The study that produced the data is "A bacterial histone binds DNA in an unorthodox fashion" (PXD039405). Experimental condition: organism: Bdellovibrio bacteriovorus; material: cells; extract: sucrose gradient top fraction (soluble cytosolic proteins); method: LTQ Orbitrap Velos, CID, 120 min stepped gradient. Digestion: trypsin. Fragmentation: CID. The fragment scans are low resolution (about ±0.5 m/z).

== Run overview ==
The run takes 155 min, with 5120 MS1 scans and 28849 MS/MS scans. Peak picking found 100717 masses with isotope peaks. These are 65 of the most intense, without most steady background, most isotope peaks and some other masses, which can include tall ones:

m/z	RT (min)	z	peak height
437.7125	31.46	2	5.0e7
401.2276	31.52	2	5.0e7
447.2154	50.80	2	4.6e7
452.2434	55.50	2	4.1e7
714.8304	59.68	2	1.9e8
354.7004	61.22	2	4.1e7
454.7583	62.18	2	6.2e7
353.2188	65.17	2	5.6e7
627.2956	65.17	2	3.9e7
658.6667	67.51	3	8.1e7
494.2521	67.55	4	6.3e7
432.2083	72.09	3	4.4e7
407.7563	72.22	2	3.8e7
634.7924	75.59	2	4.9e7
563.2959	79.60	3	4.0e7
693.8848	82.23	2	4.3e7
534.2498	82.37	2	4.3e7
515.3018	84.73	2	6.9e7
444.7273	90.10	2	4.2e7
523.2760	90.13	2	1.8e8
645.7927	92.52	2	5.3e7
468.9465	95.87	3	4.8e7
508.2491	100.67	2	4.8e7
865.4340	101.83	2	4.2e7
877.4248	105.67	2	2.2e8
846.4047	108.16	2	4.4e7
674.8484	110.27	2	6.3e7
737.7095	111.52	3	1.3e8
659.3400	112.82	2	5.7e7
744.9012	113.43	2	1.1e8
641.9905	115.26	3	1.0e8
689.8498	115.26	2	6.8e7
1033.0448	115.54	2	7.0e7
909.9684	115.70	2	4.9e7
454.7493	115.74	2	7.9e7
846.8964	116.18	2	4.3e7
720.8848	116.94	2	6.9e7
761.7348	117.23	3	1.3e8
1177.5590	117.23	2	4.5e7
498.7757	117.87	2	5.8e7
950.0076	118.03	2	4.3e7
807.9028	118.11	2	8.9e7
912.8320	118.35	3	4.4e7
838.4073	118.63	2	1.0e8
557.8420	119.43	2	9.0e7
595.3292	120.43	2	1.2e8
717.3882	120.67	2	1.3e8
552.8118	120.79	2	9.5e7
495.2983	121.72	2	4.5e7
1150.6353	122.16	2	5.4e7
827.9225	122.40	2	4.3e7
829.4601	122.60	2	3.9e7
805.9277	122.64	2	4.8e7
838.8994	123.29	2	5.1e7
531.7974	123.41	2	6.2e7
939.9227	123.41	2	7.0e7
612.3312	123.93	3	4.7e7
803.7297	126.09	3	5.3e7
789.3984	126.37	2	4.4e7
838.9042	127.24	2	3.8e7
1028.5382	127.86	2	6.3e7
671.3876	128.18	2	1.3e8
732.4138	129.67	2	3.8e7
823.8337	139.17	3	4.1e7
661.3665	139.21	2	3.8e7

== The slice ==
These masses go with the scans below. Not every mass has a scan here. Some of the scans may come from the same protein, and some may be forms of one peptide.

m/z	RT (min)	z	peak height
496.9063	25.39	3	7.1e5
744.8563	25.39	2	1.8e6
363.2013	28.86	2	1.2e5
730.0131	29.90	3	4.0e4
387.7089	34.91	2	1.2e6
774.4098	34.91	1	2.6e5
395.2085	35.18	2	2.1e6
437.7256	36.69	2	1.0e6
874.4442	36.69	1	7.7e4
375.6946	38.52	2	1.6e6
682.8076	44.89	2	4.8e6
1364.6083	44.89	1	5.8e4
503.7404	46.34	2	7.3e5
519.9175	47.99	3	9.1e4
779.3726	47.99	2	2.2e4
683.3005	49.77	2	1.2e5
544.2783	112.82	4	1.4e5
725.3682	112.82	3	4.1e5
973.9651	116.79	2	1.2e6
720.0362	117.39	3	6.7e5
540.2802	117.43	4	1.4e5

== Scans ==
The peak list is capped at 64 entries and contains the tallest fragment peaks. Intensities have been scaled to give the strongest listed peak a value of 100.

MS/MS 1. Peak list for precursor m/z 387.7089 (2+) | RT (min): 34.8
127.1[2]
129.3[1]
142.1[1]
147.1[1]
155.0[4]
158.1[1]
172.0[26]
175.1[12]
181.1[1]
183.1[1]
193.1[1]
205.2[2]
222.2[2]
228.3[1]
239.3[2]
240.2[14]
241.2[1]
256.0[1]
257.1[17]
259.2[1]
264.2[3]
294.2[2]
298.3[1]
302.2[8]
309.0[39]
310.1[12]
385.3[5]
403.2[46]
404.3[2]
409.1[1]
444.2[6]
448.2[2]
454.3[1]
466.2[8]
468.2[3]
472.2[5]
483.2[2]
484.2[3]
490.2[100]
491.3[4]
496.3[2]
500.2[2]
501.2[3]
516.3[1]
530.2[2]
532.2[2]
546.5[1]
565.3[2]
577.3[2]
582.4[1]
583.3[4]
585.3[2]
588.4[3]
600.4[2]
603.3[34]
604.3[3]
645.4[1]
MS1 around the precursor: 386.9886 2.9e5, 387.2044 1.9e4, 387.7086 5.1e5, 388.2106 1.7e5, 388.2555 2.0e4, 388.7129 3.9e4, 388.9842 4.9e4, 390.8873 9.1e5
Putative peptide: GNLSEVR [98%]
Protein: Uncharacterized protein (Bd2726, Q6MJP4)
Marked peaks: 155.0 b2-NH3, 172.0 b2, 175.1 y1, 257.1 a3 or y2-NH3, 302.2 y5(2+), 385.3 y3-H2O, 403.2 y3, 404.3 y3 M+1, 472.2 y4-H2O, 484.2 b5-NH3, 490.2 y4, 491.3 y4 M+1, 501.2 b5, 583.3 b6-NH3, 585.3 y5-H2O, 600.4 b6, 603.3 y5, 604.3 y5 M+1

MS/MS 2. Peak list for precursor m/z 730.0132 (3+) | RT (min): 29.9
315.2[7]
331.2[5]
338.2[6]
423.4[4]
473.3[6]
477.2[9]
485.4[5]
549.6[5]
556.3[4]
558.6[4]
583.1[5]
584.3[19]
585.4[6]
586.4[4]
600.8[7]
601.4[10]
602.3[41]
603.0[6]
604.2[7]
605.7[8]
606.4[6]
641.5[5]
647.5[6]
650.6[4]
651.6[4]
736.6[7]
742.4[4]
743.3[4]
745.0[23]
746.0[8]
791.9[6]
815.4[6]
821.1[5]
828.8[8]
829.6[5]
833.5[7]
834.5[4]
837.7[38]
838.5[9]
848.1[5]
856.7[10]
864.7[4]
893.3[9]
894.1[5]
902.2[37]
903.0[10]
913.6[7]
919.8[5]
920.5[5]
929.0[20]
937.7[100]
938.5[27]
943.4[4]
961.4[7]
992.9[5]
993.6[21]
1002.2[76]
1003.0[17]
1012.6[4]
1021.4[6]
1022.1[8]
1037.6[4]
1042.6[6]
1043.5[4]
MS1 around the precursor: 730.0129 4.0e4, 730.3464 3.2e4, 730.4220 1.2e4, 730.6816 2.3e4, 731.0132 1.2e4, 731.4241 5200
Putative peptide: NAEAEK(+57.02)NRQEQQVENSEK [85%]
Protein: Uncharacterized protein (Bd2726, Q6MJP4)
Marked peaks: 315.2 b3, 477.2 y4, 605.7 b10-H2O(2+) or b10-NH3(2+), 606.4 y5, 742.4 b12(2+), 745.0 y12(2+), 815.4 y7-H2O, 833.5 y7, 834.5 y7 M+1, 837.7 y13(2+), 856.7 b14(2+), 893.3 y14-H2O(2+) or y14-NH3(2+), 902.2 y14(2+), 913.6 b15(2+), 937.7 y15(2+), 943.4 y8-H2O, 961.4 y8, 1002.2 y16(2+), 1037.6 y17(2+)

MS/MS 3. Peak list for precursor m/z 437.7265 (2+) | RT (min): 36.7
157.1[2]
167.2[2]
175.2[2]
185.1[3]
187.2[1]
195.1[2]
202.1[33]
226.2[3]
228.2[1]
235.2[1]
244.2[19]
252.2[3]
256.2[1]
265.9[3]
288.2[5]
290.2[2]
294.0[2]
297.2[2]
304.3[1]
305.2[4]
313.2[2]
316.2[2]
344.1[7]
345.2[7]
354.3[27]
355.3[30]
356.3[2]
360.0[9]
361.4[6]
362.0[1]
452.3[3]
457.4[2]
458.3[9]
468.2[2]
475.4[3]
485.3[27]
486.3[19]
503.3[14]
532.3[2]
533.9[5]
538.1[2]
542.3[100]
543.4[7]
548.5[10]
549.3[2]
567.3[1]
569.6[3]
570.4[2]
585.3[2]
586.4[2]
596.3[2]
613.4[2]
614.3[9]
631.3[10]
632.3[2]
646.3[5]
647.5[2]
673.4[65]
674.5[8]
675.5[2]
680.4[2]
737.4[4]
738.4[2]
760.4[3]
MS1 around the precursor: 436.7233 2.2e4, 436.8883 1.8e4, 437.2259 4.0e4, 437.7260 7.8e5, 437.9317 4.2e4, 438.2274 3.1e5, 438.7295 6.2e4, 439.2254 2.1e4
Putative peptide: SNMGIQPK [99%]
Protein: Uncharacterized protein (Bd2726, Q6MJP4)
Marked peaks: 185.1 b2-NH3, 202.1 b2, 226.2 y2-H2O, 244.2 y2, 305.2 a3, 316.2 b3-NH3, 354.3 y3-H2O, 355.3 y3-NH3, 356.3 y3-NH3 M+1, 485.3 y4, 503.3 b5, 542.3 y5, 543.4 y5 M+1, 613.4 b6-H2O, 614.3 b6-NH3, 631.3 b6, 632.3 b6 M+1, 673.4 y6, 674.5 y6 M+1

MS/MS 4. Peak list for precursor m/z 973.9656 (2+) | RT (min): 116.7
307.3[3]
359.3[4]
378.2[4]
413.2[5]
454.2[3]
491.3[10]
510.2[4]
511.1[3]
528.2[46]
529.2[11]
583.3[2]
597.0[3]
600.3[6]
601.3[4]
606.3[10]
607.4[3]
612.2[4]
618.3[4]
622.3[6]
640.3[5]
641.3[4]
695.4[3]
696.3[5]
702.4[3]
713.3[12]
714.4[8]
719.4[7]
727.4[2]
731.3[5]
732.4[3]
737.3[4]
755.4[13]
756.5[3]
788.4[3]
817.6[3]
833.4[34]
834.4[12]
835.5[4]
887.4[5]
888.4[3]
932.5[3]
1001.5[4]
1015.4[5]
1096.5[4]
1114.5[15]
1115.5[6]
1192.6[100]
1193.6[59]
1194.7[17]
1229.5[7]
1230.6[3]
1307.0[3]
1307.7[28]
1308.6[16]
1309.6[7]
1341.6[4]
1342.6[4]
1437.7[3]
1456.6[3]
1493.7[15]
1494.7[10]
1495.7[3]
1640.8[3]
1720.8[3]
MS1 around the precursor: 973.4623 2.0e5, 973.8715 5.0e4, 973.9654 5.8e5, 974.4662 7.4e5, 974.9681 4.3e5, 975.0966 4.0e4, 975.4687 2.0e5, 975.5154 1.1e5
Putative peptide: GGLPEGEDPYVNLDLAC(+57.02)K [99%]
Protein: Uncharacterized protein (Bd2726, Q6MJP4)
Marked peaks: 378.2 y3, 454.2 b5, 491.3 y4, 597.0 y10(2+), 606.3 y5, 607.4 y5 M+1, 612.2 a7, 622.3 b7-H2O, 640.3 b7, 702.4 y6-NH3, 719.4 y6, 727.4 a8, 737.3 b8-H2O, 755.4 b8, 756.5 b8 M+1, 833.4 y7, 932.5 y8, 1015.4 b10, 1096.5 b11-H2O, 1114.5 b11, 1115.5 b11 M+1, 1192.6 y10, 1193.6 y10 M+1, 1307.7 y11, 1308.6 y11 M+1, 1341.6 b13, 1456.6 b14, 1493.7 y13, 1494.7 y13 M+1, 1640.8 b16

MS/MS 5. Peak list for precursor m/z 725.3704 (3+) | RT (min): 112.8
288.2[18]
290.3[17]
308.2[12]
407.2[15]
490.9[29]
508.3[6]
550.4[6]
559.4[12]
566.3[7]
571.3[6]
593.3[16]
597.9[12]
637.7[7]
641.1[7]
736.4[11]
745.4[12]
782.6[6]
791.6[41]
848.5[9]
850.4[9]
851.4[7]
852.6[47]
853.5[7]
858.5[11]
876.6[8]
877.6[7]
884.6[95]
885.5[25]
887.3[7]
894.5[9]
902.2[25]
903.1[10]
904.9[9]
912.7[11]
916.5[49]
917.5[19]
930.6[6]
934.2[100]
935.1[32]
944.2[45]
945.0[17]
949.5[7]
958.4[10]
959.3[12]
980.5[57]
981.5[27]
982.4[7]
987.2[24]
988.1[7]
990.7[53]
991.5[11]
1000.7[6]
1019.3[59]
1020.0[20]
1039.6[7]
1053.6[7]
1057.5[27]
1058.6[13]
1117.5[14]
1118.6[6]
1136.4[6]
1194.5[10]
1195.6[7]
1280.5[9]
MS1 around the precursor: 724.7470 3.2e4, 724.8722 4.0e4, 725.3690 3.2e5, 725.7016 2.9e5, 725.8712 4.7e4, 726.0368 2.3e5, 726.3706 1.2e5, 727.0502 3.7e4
Putative peptide: HGIVWSTIYHPM(+15.99)ATFELR [99%]
Protein: Uncharacterized protein (Bd2726, Q6MJP4)
Marked peaks: 288.2 y2, 308.2 b3, 407.2 b4, 490.9 y8(2+), 550.4 y9-H2O(2+), 559.4 y9(2+), 593.3 b5, 597.9 b10(2+), 641.1 y10(2+), 736.4 y6, 791.6 y13(2+), 876.6 b8-H2O, 884.6 y14(2+), 894.5 b8, 934.2 y15(2+), 944.2 b16(2+), 980.5 y8, 981.5 y8 M+1, 990.7 y16(2+), 1000.7 b17(2+), 1019.3 y17(2+), 1039.6 b9-H2O, 1057.5 b9, 1058.6 b9 M+1, 1117.5 y9, 1118.6 y9 M+1, 1194.5 b10, 1195.6 b10 M+1, 1280.5 y10

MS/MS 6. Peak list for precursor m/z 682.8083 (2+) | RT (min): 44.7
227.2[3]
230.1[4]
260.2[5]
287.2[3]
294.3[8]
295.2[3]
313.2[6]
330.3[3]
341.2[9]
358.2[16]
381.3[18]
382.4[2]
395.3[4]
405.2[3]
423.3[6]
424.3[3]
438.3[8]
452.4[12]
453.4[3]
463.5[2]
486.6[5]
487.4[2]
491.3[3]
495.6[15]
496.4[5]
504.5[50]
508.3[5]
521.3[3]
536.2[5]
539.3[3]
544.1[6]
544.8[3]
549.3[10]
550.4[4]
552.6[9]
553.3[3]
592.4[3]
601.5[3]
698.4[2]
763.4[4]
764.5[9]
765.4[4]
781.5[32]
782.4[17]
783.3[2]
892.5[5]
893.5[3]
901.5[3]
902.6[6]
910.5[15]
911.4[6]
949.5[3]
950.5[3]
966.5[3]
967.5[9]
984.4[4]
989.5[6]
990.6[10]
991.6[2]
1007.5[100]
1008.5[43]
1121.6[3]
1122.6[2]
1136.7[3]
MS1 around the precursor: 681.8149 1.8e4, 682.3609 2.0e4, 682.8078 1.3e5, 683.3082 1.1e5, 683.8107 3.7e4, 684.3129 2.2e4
Putative peptide: AGDNPENTNASFK [99%]
Protein: Uncharacterized protein (Bd2726, Q6MJP4)
Marked peaks: 294.3 y2, 341.2 b4-NH3, 358.2 b4, 381.3 y3, 382.4 y3 M+1, 438.3 b5-NH3, 452.4 y4, 453.4 y4 M+1, 504.5 y9(2+), 549.3 y5-NH3, 550.4 y5-NH3 M+1, 552.6 y10-H2O(2+), 698.4 b7, 763.4 y7-H2O, 764.5 y7-NH3, 765.4 y7-NH3 M+1, 781.5 y7, 892.5 y8-H2O, 910.5 y8, 911.4 y8 M+1, 966.5 b10-H2O, 967.5 b10-NH3, 984.4 b10, 989.5 y9-H2O, 990.6 y9-NH3, 991.6 y9-NH3 M+1, 1007.5 y9, 1008.5 y9 M+1, 1121.6 y10, 1122.6 y10 M+1

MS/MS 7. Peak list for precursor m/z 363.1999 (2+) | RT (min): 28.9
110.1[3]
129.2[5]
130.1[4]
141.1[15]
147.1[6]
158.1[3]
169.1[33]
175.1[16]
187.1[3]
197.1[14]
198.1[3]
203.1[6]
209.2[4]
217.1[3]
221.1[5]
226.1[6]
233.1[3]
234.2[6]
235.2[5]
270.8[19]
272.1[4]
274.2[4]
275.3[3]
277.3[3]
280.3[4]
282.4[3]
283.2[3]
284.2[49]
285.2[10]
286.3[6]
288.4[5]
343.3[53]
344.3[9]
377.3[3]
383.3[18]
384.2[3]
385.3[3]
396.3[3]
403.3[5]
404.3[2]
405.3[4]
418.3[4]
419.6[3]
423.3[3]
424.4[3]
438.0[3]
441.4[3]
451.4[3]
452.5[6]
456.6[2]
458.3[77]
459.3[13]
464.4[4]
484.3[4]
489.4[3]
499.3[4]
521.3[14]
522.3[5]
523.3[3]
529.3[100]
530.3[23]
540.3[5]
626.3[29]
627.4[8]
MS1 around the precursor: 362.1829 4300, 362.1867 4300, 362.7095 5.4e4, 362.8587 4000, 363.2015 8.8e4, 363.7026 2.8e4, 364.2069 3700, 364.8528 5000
Putative peptide: VPADPAR [98%]
Protein: Uncharacterized protein (Bd2726, Q6MJP4)
Marked peaks: 158.1 y1-NH3, 169.1 a2, 175.1 y1, 197.1 b2, 343.3 y3, 383.3 b4, 384.2 b4 M+1, 458.3 y4, 459.3 y4 M+1, 529.3 y5, 530.3 y5 M+1, 626.3 y6, 627.4 y6 M+1

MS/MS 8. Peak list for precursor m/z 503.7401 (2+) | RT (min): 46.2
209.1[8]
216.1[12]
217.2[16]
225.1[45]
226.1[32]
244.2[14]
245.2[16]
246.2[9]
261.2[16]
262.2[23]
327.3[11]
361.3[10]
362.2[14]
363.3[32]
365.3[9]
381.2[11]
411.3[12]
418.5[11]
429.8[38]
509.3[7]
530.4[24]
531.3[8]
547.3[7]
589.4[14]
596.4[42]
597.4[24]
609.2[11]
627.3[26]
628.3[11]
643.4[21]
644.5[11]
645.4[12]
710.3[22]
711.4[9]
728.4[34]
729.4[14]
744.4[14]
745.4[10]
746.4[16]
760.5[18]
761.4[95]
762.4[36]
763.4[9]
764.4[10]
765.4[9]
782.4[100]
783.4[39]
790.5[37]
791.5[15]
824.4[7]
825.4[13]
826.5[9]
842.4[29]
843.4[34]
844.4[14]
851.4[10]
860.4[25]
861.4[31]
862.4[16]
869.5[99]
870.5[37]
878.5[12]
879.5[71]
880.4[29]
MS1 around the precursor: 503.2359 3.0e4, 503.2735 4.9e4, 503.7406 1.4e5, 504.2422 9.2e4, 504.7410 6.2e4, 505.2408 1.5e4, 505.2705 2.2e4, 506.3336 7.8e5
Putative peptide: HSWSFTNK [99%]
Protein: Uncharacterized protein (Bd2726, Q6MJP4)
Marked peaks: 225.1 b2, 244.2 y2-NH3, 261.2 y2, 362.2 y3, 411.3 b3, 509.3 y4, 596.4 y5, 627.3 b5-H2O, 628.3 b5-H2O M+1, 645.4 b5, 746.4 b6, 764.4 y6-H2O, 782.4 y6, 783.4 y6 M+1, 842.4 b7-H2O, 843.4 b7-NH3, 844.4 b7-NH3 M+1, 851.4 y7-H2O, 860.4 b7, 869.5 y7, 870.5 y7 M+1

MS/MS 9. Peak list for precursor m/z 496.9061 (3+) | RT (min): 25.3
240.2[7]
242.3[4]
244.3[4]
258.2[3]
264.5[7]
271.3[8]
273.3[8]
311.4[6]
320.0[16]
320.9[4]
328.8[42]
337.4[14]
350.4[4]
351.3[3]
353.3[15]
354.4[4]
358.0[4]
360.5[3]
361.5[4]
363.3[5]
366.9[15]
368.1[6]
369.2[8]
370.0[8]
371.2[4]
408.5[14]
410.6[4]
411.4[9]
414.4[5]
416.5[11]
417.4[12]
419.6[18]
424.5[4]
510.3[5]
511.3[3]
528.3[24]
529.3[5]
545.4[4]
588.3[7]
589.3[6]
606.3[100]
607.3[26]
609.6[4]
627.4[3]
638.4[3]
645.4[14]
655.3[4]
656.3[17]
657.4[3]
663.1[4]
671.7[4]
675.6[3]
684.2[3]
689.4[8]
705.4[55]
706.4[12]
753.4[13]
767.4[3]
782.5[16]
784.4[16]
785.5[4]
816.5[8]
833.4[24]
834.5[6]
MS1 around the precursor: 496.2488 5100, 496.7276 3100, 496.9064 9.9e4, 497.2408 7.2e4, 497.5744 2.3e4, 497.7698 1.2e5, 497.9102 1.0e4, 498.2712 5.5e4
Putative peptide: NRQEQQVENSEK [99%]
Protein: Uncharacterized protein (Bd2726, Q6MJP4)
Marked peaks: 258.2 y2-H2O, 271.3 b2, 328.8 b5(2+), 353.3 y6(2+), 363.3 y3, 408.5 y7-H2O(2+), 417.4 y7(2+), 510.3 b4-H2O, 528.3 b4, 529.3 b4 M+1, 588.3 y5-H2O, 606.3 y5, 656.3 b5, 657.4 b5 M+1, 705.4 y6, 706.4 y6 M+1, 784.4 b6, 785.5 b6 M+1, 833.4 y7, 834.5 y7 M+1

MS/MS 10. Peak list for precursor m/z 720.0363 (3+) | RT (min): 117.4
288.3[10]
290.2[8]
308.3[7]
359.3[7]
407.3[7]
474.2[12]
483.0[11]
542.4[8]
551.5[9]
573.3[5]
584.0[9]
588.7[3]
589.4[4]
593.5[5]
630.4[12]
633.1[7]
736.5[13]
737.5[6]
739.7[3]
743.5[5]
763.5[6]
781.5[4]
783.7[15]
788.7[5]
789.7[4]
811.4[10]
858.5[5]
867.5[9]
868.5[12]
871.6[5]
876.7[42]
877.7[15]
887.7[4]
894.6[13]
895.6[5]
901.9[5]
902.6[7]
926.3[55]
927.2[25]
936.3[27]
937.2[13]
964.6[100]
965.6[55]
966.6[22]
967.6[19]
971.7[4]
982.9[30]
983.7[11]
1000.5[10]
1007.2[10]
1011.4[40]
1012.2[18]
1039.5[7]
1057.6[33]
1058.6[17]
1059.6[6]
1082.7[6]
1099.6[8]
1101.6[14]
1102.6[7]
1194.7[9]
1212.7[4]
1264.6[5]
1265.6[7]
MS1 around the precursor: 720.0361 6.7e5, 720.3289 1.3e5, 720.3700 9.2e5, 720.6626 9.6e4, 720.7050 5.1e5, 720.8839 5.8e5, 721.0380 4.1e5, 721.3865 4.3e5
Relative to scan 5, the neutral mass is about 16.00 Da lighter. Shared peaks include scan 5's b3, b4, b5, b8, b9, b10, y2 and y6. Shifted by that mass, divided by the ion's charge: that scan's b16(2+) to 936.3, y8 to 964.6, y8(2+) to 483.0, y9 to 1101.6, y9(2+) to 551.5.
Putative peptide: HGIVWSTIYHPMATFELR [99%]
Protein: Uncharacterized protein (Bd2726, Q6MJP4)
Marked peaks: 288.3 y2, 290.2 b3-H2O, 308.3 b3, 407.3 b4, 483.0 y8(2+), 542.4 y9-H2O(2+), 551.5 y9(2+), 593.5 b5, 633.1 y10(2+), 736.5 y6, 737.5 y6 M+1, 763.5 b7-H2O, 781.5 b7, 783.7 y13(2+), 867.5 y7, 871.6 b15(2+), 876.7 y14(2+), 894.6 b8, 895.6 b8 M+1, 926.3 y15(2+), 936.3 b16(2+), 964.6 y8, 965.6 y8 M+1, 982.9 y16(2+), 1011.4 y17(2+), 1057.6 b9, 1058.6 b9 M+1, 1101.6 y9, 1102.6 y9 M+1, 1194.7 b10, 1264.6 y10

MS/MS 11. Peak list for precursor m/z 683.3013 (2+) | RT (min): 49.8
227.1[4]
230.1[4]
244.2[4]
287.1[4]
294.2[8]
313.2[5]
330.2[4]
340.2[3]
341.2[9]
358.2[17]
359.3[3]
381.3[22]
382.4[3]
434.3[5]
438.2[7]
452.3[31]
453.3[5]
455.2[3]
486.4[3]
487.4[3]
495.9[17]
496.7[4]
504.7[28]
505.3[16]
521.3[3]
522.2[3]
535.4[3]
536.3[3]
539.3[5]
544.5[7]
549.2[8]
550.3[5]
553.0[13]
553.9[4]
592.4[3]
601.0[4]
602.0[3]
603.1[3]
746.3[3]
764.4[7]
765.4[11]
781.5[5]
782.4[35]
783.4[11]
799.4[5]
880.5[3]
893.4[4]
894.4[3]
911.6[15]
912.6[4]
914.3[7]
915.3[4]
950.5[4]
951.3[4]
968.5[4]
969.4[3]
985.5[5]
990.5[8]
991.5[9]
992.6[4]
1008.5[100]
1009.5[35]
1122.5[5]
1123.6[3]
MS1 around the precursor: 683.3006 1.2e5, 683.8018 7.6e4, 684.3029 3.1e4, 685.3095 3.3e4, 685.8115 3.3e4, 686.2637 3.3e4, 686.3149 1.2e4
Relative to scan 6, this peptide measures about 0.99 Da heavier. Shared peaks include that scan's b4, y2, y3, y4 and y9(2+).
Putative peptide: AGDNPENTN(+0.98)ASFK [95%]
Protein: Uncharacterized protein (Bd2726, Q6MJP4)
Marked peaks: 244.2 b3, 294.2 y2, 330.2 a4, 340.2 b4-H2O, 341.2 b4-NH3, 358.2 b4, 359.3 b4 M+1, 381.3 y3, 382.4 y3 M+1, 434.3 y4-H2O, 438.2 b5-NH3, 452.3 y4, 453.3 y4 M+1, 455.2 b5, 495.9 y9-H2O(2+), 504.7 y9(2+), 549.2 y5-H2O, 553.0 y10-H2O(2+), 764.4 y7-H2O, 765.4 y7-NH3, 782.4 y7, 783.4 y7 M+1, 799.4 b8, 893.4 y8-H2O, 911.6 y8, 912.6 y8 M+1, 914.3 b9, 915.3 b9 M+1, 985.5 b10, 990.5 y9-H2O, 991.5 y9-NH3, 992.6 y9-NH3 M+1, 1008.5 y9, 1009.5 y9 M+1, 1122.5 y10, 1123.6 y10 M+1

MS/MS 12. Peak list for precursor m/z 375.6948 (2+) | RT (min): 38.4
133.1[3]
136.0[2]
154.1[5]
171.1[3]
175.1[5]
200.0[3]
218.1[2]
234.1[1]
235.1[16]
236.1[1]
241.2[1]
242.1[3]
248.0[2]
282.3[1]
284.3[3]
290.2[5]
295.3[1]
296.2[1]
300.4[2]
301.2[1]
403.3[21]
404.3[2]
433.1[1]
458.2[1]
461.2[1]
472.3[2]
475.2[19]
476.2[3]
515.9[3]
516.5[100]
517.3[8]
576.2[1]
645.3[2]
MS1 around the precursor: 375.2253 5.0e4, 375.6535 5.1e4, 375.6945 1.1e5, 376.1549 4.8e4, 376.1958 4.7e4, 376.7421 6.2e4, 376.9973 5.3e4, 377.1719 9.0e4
Putative peptide: SFAPNSK [70%]
Protein: Uncharacterized protein (Bd2726, Q6MJP4), if the peptide is right
Marked peaks: 218.1 b2-NH3, 235.1 b2, 403.3 b4, 404.3 b4 M+1, 516.5 y5, 517.3 b5

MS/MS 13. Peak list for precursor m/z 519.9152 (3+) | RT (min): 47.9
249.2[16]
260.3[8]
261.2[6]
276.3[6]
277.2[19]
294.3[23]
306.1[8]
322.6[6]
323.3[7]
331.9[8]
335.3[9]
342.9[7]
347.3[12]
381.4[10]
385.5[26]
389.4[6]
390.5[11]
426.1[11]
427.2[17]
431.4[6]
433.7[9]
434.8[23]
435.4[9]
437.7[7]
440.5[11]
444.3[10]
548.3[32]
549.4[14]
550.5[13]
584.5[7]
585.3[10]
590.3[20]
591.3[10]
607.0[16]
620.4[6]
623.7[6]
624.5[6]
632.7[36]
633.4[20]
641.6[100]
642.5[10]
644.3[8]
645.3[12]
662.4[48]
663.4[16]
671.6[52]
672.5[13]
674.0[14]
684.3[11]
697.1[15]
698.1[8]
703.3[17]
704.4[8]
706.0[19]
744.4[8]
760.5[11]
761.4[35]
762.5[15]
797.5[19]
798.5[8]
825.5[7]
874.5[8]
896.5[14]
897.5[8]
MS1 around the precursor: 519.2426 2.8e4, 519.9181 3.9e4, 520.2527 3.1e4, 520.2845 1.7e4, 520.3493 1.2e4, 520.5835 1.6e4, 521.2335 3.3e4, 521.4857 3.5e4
Putative peptide: FENGHVLVNSNGDR [90%]
Protein: Uncharacterized protein (Bd2726, Q6MJP4)
Marked peaks: 249.2 a2, 277.2 b2, 331.9 y6(2+), 342.9 b6(2+), 347.3 y3, 381.4 y7(2+), 437.7 y8(2+), 548.3 y5, 584.5 y11(2+), 585.3 b5, 641.6 y12(2+), 644.3 y6-H2O, 645.3 y6-NH3, 662.4 y6, 663.4 y6 M+1, 706.0 y13(2+), 744.4 y7-NH3, 761.4 y7, 762.5 y7 M+1, 797.5 b7, 798.5 b7 M+1, 874.5 y8, 896.5 b8, 897.5 b8 M+1

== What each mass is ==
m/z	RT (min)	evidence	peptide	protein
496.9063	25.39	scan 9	NRQEQQVENSEK	Uncharacterized protein (Q6MJP4)
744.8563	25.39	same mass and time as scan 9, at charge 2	NRQEQQVENSEK	Uncharacterized protein (Q6MJP4)
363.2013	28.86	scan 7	VPADPAR	Uncharacterized protein (Q6MJP4)
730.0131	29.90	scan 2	NAEAEK(+57.02)NRQEQQVENSEK	Uncharacterized protein (Q6MJP4)
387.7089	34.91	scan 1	GNLSEVR	Uncharacterized protein (Q6MJP4)
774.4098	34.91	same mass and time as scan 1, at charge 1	GNLSEVR	Uncharacterized protein (Q6MJP4)
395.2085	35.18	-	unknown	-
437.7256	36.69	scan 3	SNMGIQPK	Uncharacterized protein (Q6MJP4)
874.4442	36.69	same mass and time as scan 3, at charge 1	SNMGIQPK	Uncharacterized protein (Q6MJP4)
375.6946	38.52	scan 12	SFAPNSK (uncertain)	Uncharacterized protein (Q6MJP4), if the peptide is right
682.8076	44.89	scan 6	AGDNPENTNASFK	Uncharacterized protein (Q6MJP4)
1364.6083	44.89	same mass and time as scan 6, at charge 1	AGDNPENTNASFK	Uncharacterized protein (Q6MJP4)
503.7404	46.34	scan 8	HSWSFTNK	Uncharacterized protein (Q6MJP4)
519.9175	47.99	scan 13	FENGHVLVNSNGDR	Uncharacterized protein (Q6MJP4)
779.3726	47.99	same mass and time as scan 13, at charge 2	FENGHVLVNSNGDR	Uncharacterized protein (Q6MJP4)
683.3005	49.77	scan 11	AGDNPENTN(+0.98)ASFK	Uncharacterized protein (Q6MJP4)
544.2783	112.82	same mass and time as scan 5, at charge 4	HGIVWSTIYHPM(+15.99)ATFELR	Uncharacterized protein (Q6MJP4)
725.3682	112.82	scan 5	HGIVWSTIYHPM(+15.99)ATFELR	Uncharacterized protein (Q6MJP4)
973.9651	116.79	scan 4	GGLPEGEDPYVNLDLAC(+57.02)K	Uncharacterized protein (Q6MJP4)
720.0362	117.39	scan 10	HGIVWSTIYHPMATFELR	Uncharacterized protein (Q6MJP4)
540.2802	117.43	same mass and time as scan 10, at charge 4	HGIVWSTIYHPMATFELR	Uncharacterized protein (Q6MJP4)

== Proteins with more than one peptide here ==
- Scans 1, 2, 3, 4, 5, 6, 7, 8, 9, 10, 11 and 13: 10 peptides of Uncharacterized protein (Bd2726, Q6MJP4). These scans cover residues 531-537, 554-571, 578-592, 603-615, 621-634, 689-706, 730-737 and 820-837 of its 924 residues. Scan 12 may belong here too.